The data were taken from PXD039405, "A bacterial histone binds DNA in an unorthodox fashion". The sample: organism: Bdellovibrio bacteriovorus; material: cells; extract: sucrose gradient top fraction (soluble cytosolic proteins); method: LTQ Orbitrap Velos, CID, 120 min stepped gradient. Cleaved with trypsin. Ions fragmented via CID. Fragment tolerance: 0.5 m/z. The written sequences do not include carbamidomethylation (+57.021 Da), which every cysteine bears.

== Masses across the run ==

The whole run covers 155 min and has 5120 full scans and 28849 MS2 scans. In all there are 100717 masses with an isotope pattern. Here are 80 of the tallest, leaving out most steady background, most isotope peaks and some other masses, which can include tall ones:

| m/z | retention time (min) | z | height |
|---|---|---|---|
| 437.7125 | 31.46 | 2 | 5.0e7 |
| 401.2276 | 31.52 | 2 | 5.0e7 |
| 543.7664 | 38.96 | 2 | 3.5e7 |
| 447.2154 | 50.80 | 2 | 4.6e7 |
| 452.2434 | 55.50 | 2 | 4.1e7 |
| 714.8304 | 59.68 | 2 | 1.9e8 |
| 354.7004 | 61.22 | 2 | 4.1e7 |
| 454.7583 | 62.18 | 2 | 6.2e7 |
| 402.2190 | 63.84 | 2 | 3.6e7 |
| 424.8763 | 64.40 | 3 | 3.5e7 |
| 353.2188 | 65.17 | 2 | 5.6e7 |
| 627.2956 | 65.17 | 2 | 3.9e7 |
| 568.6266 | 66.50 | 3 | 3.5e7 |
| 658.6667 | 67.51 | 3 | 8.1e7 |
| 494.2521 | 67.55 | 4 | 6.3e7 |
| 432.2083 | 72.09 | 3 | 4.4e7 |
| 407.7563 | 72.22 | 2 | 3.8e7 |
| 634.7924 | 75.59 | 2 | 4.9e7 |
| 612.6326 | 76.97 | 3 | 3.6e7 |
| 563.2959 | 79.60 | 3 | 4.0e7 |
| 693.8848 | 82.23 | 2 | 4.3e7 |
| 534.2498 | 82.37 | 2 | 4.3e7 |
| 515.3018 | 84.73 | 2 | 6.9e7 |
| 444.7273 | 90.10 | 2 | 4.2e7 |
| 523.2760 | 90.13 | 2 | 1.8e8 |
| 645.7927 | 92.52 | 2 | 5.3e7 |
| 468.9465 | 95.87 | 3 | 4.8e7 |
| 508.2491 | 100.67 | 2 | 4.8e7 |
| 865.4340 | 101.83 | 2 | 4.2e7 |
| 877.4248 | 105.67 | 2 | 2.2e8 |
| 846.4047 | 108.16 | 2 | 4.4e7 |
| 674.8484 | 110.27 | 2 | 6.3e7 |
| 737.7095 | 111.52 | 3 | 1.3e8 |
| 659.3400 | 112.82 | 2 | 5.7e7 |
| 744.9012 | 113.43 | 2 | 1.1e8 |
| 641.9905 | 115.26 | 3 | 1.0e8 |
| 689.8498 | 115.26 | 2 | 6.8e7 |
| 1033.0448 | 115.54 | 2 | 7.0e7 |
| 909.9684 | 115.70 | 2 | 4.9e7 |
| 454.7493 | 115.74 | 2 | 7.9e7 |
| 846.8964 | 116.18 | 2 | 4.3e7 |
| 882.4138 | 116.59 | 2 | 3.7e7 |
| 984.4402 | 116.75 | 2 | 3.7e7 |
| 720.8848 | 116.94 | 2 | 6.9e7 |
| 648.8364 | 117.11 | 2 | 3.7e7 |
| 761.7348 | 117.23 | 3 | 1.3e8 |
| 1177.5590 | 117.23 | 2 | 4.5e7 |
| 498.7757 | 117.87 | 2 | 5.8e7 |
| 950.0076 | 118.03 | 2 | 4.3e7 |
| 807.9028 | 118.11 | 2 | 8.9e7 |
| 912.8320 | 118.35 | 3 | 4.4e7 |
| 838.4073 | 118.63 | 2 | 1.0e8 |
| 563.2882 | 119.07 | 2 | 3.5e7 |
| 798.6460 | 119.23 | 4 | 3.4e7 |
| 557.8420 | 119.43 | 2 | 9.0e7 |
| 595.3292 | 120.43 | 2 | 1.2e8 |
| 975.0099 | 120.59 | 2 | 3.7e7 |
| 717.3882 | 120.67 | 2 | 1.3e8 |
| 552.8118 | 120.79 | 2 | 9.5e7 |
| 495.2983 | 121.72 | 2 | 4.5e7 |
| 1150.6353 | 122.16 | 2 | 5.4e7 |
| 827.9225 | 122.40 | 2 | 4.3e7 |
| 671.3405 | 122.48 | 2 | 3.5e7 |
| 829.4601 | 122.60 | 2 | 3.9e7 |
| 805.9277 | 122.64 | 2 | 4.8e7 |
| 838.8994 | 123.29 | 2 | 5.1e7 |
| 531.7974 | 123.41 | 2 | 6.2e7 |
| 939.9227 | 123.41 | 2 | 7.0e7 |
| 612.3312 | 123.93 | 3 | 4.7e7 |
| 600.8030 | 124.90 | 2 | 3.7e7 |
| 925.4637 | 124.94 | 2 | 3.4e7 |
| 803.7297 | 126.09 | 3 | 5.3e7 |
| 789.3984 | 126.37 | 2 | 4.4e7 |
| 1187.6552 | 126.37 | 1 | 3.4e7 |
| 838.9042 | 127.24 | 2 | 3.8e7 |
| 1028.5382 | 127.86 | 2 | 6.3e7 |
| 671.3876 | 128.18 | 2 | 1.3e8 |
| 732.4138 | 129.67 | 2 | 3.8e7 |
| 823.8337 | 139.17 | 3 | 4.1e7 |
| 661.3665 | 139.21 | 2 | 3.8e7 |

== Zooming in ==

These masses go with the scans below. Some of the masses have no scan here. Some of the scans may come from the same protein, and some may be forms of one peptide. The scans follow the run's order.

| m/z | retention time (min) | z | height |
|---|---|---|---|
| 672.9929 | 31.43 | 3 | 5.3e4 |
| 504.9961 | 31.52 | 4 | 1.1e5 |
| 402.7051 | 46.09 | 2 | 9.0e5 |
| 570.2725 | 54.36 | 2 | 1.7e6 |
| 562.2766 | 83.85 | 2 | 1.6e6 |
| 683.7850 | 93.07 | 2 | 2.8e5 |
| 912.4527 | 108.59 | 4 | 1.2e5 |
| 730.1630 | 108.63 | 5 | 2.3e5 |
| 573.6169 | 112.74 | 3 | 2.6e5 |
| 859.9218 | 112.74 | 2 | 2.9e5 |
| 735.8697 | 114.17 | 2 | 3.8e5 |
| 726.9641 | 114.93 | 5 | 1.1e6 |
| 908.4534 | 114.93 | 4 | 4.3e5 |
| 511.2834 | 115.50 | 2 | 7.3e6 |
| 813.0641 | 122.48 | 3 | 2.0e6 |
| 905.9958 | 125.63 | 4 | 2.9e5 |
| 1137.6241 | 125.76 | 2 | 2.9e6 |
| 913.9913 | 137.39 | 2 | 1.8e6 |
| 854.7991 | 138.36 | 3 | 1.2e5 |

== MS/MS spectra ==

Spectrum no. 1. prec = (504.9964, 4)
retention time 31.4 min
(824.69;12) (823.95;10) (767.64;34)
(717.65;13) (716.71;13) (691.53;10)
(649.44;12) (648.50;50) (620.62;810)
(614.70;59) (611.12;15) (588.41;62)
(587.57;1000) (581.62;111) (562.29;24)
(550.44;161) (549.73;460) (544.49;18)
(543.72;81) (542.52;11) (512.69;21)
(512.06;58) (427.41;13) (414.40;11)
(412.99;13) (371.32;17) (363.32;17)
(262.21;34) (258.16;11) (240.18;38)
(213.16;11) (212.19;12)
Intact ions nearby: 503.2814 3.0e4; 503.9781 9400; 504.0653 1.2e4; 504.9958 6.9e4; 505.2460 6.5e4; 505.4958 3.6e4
Peak labels: b3-18 = 240.18 | y13^3 = 512.06 | y14-18^3 or b11-17^2 = 543.72 | y14^3 = 549.73 | y4 = 562.29 | y15-18^3 or y15-17^3 = 581.62 | y15^3 = 587.57 | b12^2 or y16^3 = 620.62 | y11^2 = 648.50 | y13^2 = 767.64
Possible peptides: {"GTVIITHGHGEHSESYHR": "secure"}

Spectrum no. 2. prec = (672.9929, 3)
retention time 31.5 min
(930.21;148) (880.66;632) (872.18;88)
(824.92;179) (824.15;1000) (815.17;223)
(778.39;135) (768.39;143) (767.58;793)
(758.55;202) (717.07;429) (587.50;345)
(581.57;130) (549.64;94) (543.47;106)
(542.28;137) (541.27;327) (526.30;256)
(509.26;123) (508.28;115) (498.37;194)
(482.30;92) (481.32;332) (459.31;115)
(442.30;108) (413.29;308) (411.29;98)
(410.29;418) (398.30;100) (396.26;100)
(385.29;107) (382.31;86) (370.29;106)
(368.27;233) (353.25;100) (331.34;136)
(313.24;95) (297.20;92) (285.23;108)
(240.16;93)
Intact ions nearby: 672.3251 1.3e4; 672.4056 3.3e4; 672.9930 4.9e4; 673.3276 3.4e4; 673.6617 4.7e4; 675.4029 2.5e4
Peak labels: b3-18 = 240.16 | b4-18 = 353.25 | y15^3 = 587.50 | y12^2 = 717.07 | y13^2 = 767.58 | y6 = 778.39 | y14^2 = 824.15 | y15^2 = 880.66 | y16^2 = 930.21
Possible peptides: {"GTVIITHGHGEHSESYHR": "probable"}

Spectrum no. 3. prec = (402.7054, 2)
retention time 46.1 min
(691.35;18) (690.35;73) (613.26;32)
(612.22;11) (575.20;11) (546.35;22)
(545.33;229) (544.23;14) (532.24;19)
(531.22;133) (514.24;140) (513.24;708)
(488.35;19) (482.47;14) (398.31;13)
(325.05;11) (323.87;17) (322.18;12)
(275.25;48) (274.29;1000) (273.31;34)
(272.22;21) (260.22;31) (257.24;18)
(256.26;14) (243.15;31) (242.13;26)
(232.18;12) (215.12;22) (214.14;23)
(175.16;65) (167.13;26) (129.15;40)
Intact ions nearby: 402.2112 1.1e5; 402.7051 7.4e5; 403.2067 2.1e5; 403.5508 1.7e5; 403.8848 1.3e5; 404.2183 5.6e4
Peak labels: y1 = 175.16 | b2-18 = 242.13 | b2-17 = 243.15 | b2 = 260.22 | y5^2 = 273.31 | y2 = 274.29 | b5-18 = 513.24 | b5 = 531.22 | b5+i = 532.24 | y5 = 545.33 | y5+i = 546.35 | b6-17 = 613.26
Possible peptides: {"QMGVDVR": "secure"}

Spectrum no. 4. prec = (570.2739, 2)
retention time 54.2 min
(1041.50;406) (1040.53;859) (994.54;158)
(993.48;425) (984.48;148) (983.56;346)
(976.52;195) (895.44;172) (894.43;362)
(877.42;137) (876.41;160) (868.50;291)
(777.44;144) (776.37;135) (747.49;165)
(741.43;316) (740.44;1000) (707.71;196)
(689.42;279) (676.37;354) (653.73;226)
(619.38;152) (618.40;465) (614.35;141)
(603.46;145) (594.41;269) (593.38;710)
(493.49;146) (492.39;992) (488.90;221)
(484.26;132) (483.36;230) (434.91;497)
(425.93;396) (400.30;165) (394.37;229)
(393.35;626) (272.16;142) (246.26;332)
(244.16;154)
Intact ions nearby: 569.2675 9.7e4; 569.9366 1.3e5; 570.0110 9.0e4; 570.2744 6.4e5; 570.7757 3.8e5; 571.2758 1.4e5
Peak labels: a3 = 244.16 | y2 = 246.26 | b3 = 272.16 | y3 = 393.35 | y3+i = 394.37 | b4 = 400.30 | y7^2 = 434.91 | y8-18^2 = 483.36 | y8^2 = 492.39 | y5 = 593.38 | y5+i = 594.41 | b6 = 676.37 | y6 = 740.44 | y6+i = 741.43 | b7 = 747.49 | y7 = 868.50 | b8-18 = 876.41 | b8 = 894.43 | b8+i = 895.44 | b9-17 = 976.52 | y8 = 983.56 | y8+i = 984.48 | b9 = 993.48 | b9+i = 994.54 | y9 = 1040.53 | y9+i = 1041.50
Possible peptides: {"VGDQM[Oxidation]EAFVK": "secure"}

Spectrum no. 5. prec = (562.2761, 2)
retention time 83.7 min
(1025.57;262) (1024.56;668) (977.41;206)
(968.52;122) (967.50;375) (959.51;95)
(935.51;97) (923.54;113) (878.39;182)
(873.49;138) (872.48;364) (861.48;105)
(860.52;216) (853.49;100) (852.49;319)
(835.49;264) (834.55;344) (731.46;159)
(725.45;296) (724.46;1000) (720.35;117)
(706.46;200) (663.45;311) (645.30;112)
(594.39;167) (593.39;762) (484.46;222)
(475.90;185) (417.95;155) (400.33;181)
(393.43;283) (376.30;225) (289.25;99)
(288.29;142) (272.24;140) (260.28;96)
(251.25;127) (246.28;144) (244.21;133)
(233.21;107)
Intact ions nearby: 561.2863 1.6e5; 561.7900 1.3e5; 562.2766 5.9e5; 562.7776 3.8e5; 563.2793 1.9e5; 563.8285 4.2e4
Compared with scan 4, this peptide measures about 16.00 Da lighter. Shared peaks include that scan's b3, b4, y2, y3 and y5. Shifted by that mass: scan 4's b7 to 731.46, b8 to 878.39, b9 to 977.41, y6 to 724.46, y7 to 852.49.
Peak labels: a3 = 244.21 | y2 = 246.28 | b3 = 272.24 | y3-17 = 376.30 | y3 = 393.43 | b4 = 400.33 | y8^2 = 484.46 | y5 = 593.39 | y5+i = 594.39 | y6-18 = 706.46 | y6 = 724.46 | y6+i = 725.45 | b7 = 731.46 | y7 = 852.49 | y7+i = 853.49 | b8-18 = 860.52 | b8-18+i = 861.48 | b8 = 878.39 | b9-18 = 959.51 | y8 = 967.50 | y8+i = 968.52 | b9 = 977.41 | y9 = 1024.56 | y9+i = 1025.57
Possible peptides: {"VGDQMEAFVK": "secure"}

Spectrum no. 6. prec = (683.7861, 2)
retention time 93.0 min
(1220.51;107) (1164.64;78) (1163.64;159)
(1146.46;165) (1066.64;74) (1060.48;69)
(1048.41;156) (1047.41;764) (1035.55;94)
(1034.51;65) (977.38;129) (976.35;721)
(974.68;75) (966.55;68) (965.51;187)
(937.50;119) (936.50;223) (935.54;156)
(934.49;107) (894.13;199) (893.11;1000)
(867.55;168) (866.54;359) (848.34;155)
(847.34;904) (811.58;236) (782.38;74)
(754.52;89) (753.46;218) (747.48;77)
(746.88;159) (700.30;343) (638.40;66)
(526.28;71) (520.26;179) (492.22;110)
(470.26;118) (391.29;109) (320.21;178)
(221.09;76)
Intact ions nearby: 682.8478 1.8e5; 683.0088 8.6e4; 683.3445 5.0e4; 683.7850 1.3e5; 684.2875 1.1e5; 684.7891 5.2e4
Peak labels: b2 = 221.09 | b3 = 320.21 | b4 = 391.29 | y3 = 470.26 | a5 = 492.22 | b5 = 520.26 | y5 = 700.30 | b7 = 782.38 | y6 = 847.34 | y6+i = 848.34 | y7 = 976.35 | y7+i = 977.38 | y8 = 1047.41 | y8+i = 1048.41 | b9 = 1060.48 | y9 = 1146.46 | b10 = 1220.51
Possible peptides: {"GYVAEFDDYCK": "secure"}

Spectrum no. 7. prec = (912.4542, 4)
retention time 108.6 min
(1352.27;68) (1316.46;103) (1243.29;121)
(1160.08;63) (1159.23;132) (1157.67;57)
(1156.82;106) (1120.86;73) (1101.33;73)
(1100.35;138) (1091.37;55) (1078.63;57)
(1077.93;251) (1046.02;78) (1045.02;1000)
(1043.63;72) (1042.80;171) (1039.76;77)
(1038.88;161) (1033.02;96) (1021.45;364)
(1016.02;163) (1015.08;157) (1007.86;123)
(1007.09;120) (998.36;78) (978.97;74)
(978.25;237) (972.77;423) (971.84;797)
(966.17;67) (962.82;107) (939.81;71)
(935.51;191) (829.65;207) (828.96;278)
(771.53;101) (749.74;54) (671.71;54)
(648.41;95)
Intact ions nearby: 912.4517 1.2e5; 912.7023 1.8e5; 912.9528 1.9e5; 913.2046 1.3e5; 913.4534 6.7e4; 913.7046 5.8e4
Peak labels: y22^3 = 771.53 | y24^3 = 828.96 | y27^3 = 935.51 | y18^2 = 971.84 | y19^2 = 1007.09 | y20^2 = 1042.80 | y30^3 = 1045.02 | y31^3 = 1077.93 | y10-18 = 1078.63 | y21^2 = 1100.35 | y32^3 = 1120.86 | y22^2 = 1156.82 | y33^3 = 1159.23 | y25^2 = 1316.46
Possible peptides: {"TADEVAEQTAFGDLDAAPVTRPPVVTVM[Oxidation]GHVDHGK": "probable"}

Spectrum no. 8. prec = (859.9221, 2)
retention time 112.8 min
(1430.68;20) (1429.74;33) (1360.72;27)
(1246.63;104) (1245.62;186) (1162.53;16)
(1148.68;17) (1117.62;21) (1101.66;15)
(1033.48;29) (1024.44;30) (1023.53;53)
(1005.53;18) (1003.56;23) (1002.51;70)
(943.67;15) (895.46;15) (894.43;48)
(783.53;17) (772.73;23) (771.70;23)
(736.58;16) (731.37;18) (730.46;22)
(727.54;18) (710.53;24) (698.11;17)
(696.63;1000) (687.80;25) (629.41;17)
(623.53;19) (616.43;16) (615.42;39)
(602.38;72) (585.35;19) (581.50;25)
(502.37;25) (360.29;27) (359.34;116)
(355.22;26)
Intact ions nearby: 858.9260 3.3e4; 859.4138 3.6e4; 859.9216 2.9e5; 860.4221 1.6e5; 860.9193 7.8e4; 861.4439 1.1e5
Peak labels: y3 = 359.34 | y3+i = 360.29 | y9-18^2 = 581.50 | y5 = 602.38 | y11^2 = 696.63 | y7 = 894.43 | y7+i = 895.46 | y8-18 = 1005.53 | y8 = 1023.53 | y8+i = 1024.44 | b9 = 1117.62 | b10 = 1245.62 | b10+i = 1246.63 | b11 = 1360.72
Possible peptides: {"DPDVIREYEQDALR": "secure"}

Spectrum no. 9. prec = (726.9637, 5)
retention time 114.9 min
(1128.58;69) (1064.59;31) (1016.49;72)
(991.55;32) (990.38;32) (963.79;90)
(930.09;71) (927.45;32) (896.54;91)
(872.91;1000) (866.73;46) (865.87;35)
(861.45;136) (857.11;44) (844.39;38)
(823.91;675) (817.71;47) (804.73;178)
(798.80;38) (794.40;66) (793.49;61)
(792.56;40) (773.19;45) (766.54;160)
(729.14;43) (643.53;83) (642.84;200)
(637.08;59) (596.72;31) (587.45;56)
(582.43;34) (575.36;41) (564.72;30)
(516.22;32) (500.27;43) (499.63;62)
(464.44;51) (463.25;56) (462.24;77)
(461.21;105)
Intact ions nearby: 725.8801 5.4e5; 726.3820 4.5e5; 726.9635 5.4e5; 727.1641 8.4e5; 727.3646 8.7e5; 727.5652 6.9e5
Relative to scan 7, the neutral mass is about 16.01 Da lighter. Moved by the same mass, divided by the ion's charge: that scan's y18^2 to 963.79, y22^3 to 766.54, y24^3 to 823.91.
Peak labels: b5 = 516.22 | b6 = 587.45 | y18^3 = 642.84 | y22^3 = 766.54 | y23^3 = 804.73 | y24^3 = 823.91 | b8 = 844.39 | y25^3 = 872.91 | y26^3 = 896.54 | b9-18 = 927.45 | y18^2 = 963.79 | b10 = 1016.49 | b22^2 = 1128.58
Possible peptides: {"TADEVAEQTAFGDLDAAPVTRPPVVTVMGHVDHGK": "probable"}

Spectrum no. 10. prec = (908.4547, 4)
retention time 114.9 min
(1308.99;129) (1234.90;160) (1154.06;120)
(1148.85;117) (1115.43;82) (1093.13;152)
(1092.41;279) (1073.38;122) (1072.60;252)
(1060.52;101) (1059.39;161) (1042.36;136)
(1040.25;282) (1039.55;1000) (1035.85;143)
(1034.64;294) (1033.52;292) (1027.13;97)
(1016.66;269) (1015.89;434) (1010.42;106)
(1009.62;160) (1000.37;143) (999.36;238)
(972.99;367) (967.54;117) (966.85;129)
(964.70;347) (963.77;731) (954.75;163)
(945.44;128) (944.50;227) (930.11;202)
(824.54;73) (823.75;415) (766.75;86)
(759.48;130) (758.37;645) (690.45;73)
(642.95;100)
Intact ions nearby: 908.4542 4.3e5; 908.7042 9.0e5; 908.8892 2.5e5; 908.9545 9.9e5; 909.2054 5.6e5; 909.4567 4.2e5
The same neutral mass as scan 9, in a different charge state and at about the same time. Shared peaks include scan 9's y18^2, y18^3 and y24^3.
Peak labels: y18^3 = 642.95 | y20^3 = 690.45 | y24^3 = 823.75 | y27^3 = 930.11 | y18^2 = 963.77 | y28^3 = 972.99 | y19^2 or b10-17 = 999.36 | y29^3 = 1015.89 | y20^2 = 1034.64 | y30^3 = 1039.55 | b31^3 = 1059.39 | y21^2 = 1092.41 | y32^3 = 1115.43 | y22^2 = 1148.85 | y24^2 = 1234.90
Possible peptides: {"TADEVAEQTAFGDLDAAPVTRPPVVTVMGHVDHGK": "probable"}

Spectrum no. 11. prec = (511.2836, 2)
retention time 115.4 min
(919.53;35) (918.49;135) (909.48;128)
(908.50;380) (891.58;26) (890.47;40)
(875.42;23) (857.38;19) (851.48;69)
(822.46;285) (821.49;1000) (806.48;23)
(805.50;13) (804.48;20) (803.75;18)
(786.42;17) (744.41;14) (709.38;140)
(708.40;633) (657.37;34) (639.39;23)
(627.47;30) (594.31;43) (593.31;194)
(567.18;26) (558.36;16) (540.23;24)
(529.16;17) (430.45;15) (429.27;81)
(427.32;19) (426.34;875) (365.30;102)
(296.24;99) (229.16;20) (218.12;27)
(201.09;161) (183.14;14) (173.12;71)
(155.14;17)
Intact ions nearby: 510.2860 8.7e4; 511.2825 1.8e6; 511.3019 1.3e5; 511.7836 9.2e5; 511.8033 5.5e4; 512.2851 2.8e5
Peak labels: a2 = 173.12 | b2-18 = 183.14 | b2 = 201.09 | y2 = 218.12 | b3-18 = 296.24 | y3 = 365.30 | b4 = 429.27 | b4+i = 430.45 | b5-18 = 540.23 | y5 = 593.31 | y5+i = 594.31 | b6-18 = 639.39 | b6 = 657.37 | y6 = 708.40 | y6+i = 709.38 | b7-18 = 786.42 | y7 = 821.49 | y7+i = 822.46 | b8 = 875.42 | y8-18 = 890.47 | y8-18+i = 891.58 | y8 = 908.50 | y8+i = 909.48
Possible peptides: {"LSLDEVFAK": "secure"}

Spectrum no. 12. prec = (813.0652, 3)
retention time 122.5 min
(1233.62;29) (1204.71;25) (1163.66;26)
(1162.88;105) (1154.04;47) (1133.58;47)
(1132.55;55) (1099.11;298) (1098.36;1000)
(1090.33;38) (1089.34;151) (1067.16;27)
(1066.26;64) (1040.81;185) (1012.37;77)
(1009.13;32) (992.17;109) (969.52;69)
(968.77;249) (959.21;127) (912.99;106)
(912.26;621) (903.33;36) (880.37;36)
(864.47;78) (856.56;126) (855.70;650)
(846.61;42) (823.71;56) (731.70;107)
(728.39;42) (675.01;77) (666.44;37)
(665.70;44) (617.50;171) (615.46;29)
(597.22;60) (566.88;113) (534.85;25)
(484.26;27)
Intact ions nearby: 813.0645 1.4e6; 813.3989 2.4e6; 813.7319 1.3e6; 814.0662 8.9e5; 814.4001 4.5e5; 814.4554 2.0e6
Peak labels: b5-18 = 484.26 | y10^2 = 566.88 | b6-18 = 597.22 | b6 = 615.46 | y11^2 = 617.50 | b7 = 728.39 | y13^2 = 731.70 | y15^2 = 855.70 | y16^2 = 912.26 | y17^2 = 968.77 | y19^2 = 1040.81 | b10 or y20-18^2 = 1089.34 | y20^2 = 1098.36 | y10 = 1132.55 | y10+i = 1133.58 | y21^2 = 1162.88 | b11 = 1204.71 | y11 = 1233.62
Possible peptides: {"IEDGSLITFLDTPGHEAFTAM[Oxidation]R": "uncertain", "LEDGSLITFLDTPGHEAFTAM[Oxidation]R": "uncertain"}

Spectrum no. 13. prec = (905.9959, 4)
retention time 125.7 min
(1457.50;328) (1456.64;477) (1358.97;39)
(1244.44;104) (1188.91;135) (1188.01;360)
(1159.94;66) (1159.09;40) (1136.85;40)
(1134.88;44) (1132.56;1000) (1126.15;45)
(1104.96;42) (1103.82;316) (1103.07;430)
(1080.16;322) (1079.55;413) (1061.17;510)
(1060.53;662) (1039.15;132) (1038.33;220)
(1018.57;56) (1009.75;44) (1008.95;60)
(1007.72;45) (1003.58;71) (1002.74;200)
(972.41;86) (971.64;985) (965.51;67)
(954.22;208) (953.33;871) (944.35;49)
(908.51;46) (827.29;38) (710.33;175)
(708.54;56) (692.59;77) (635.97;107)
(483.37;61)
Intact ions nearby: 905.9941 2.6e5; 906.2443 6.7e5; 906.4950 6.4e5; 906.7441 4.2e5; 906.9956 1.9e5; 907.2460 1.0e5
Peak labels: y18^3 = 635.97 | b8 = 710.33 | y18^2 = 953.33 | y28^3 = 971.64 | y19^2 = 1002.74 | y29^3 = 1008.95 | b11-17 = 1018.57 | y20^2 = 1038.33 | y31^3 = 1060.53 | y32^3 = 1079.55 | y21^2 or y33^3 = 1103.07 | y10 = 1103.82 | y10+i = 1104.96 | y23^2 = 1188.01 | y24^2 = 1244.44 | y28^2 = 1456.64
Possible peptides: {"VQSAGPGIPVEVLGLEAVPAAGDKFDIVKDEVTATK": "probable"}

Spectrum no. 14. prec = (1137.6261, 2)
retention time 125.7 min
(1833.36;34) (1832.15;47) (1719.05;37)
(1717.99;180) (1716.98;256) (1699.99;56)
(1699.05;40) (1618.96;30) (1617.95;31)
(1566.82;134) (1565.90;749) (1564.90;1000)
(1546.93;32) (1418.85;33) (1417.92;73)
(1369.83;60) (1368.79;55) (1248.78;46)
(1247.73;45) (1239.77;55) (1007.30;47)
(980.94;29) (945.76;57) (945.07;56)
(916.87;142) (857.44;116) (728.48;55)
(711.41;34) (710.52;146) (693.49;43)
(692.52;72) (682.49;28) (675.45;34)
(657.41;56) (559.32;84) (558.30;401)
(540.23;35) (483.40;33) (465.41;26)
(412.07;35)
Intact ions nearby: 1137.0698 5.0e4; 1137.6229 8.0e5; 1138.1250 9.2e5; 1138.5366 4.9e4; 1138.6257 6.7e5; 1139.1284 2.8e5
Peak labels: y6 = 558.30 | y6+i = 559.32 | y7 = 657.41 | a8 = 682.49 | b8-18 = 692.52 | b8 = 710.52 | y8 = 728.48 | y9 = 857.44 | y19^2 = 916.87 | y20^2 = 945.07 | y13 = 1239.77 | b13 = 1247.73 | y14 = 1368.79 | b15 = 1417.92 | b15+i = 1418.85 | y16 = 1564.90 | y16+i = 1565.90 | b17 = 1617.95 | b17+i = 1618.96 | b18-18 = 1699.05 | b18-17 = 1699.99 | b18 = 1716.98 | y19 = 1832.15
Possible peptides: {"VQSAGPGIPVEVLGLEAVPAAGDK": "secure"}

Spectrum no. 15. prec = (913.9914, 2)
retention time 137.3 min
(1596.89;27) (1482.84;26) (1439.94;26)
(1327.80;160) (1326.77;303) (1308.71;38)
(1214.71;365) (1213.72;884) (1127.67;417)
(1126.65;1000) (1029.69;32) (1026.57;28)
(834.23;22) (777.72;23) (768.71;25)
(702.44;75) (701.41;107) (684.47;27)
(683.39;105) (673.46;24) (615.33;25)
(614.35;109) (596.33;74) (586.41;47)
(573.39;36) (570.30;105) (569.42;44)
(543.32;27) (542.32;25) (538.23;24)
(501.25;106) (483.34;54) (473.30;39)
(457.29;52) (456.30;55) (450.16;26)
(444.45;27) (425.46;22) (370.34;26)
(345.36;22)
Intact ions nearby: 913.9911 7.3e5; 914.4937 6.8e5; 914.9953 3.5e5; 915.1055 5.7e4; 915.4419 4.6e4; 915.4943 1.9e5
Peak labels: y3 = 345.36 | b5-18 = 370.34 | y4 = 444.45 | a6 = 473.30 | b6-18 = 483.34 | b6 = 501.25 | y5 = 573.39 | a7 = 586.41 | b7-18 = 596.33 | b7 = 614.35 | b7+i = 615.33 | a8 = 673.46 | b8-18 = 683.39 | b8 = 701.41 | y6 = 702.44 | y15^2 = 777.72 | b11 = 1026.57 | y9 = 1029.69 | y10 = 1126.65 | y10+i = 1127.67 | y11 = 1213.72 | y11+i = 1214.71 | y12-18 = 1308.71 | y12 = 1326.77 | y12+i = 1327.80 | y13 = 1439.94 | b15 = 1482.84
Possible peptides: {"AAMGGLLSPDIVEEVLGR": "secure"}

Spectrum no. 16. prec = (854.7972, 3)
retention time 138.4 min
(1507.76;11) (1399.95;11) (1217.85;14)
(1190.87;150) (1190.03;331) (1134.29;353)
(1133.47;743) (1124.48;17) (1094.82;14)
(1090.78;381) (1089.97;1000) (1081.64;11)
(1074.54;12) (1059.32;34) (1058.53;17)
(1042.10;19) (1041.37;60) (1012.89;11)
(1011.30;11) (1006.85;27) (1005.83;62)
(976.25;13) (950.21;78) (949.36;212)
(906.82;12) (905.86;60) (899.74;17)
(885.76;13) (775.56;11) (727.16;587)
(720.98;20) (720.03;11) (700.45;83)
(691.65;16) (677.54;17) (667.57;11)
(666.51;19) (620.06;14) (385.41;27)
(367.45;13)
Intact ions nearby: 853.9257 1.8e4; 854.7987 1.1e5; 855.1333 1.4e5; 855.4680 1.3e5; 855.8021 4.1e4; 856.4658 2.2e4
Peak labels: b4 = 385.41 | y20-18^3 = 720.98 | y20^3 = 727.16 | y16^2 = 905.86 | y17^2 = 949.36 | y18^2 = 1005.83 | y19^2 = 1041.37 | y20^2 = 1089.97 | y21^2 = 1133.47 | y22^2 = 1190.03
Possible peptides: {"ALISPALSELEAYGLILMTEDGKK": "probable"}

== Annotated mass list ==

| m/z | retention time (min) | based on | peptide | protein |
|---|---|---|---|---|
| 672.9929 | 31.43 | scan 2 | GTVIITHGHGEHSESYHR | Serine aminopeptidase S33 domain-containing protein (Q6MIM6) |
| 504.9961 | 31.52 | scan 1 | GTVIITHGHGEHSESYHR | Serine aminopeptidase S33 domain-containing protein (Q6MIM6) |
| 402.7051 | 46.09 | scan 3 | QMGVDVR | infB |
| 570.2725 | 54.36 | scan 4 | VGDQM[Oxidation]EAFVK | infB |
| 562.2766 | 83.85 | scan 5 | VGDQMEAFVK | infB |
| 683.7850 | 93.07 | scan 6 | GYVAEFDDYCK | Serine aminopeptidase S33 domain-containing protein (Q6MIM6) |
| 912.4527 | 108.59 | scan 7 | TADEVAEQTAFGDLDAAPVTRPPVVTVM[Oxidation]GHVDHGK | infB |
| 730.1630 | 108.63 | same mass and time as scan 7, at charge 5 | TADEVAEQTAFGDLDAAPVTRPPVVTVM[Oxidation]GHVDHGK | infB |
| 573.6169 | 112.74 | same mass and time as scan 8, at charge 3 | DPDVIREYEQDALR | Serine aminopeptidase S33 domain-containing protein (Q6MIM6) |
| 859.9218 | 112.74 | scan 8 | DPDVIREYEQDALR | Serine aminopeptidase S33 domain-containing protein (Q6MIM6) |
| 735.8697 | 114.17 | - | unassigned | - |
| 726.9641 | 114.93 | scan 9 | TADEVAEQTAFGDLDAAPVTRPPVVTVMGHVDHGK | infB |
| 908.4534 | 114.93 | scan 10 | TADEVAEQTAFGDLDAAPVTRPPVVTVMGHVDHGK | infB |
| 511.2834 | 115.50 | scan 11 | LSLDEVFAK | infB |
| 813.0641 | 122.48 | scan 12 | IEDGSLITFLDTPGHEAFTAM[Oxidation]R (I or L uncertain) | infB |
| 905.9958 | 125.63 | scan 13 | VQSAGPGIPVEVLGLEAVPAAGDKFDIVKDEVTATK | infB |
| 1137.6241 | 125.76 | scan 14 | VQSAGPGIPVEVLGLEAVPAAGDK | infB |
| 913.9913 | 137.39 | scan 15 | AAMGGLLSPDIVEEVLGR | infB |
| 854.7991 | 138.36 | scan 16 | ALISPALSELEAYGLILMTEDGKK | DNA-binding protein (Q6MPE7) |

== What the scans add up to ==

- Scans 1, 2, 6 and 8: 3 peptides of Serine aminopeptidase S33 domain-containing protein (Bd3128, Q6MIM6). These scans cover residues 29-46, 74-84 and 176-189 of its 283 residues.
- Scans 3, 4, 5, 7, 9, 10, 11, 12, 13, 14 and 15: 8 peptides of Translation initiation factor IF-2 (infB, Q6MMS6). These scans cover residues 450-484, 515-536, 698-733, 753-761, 841-847, 861-878 and 954-963 of its 975 residues.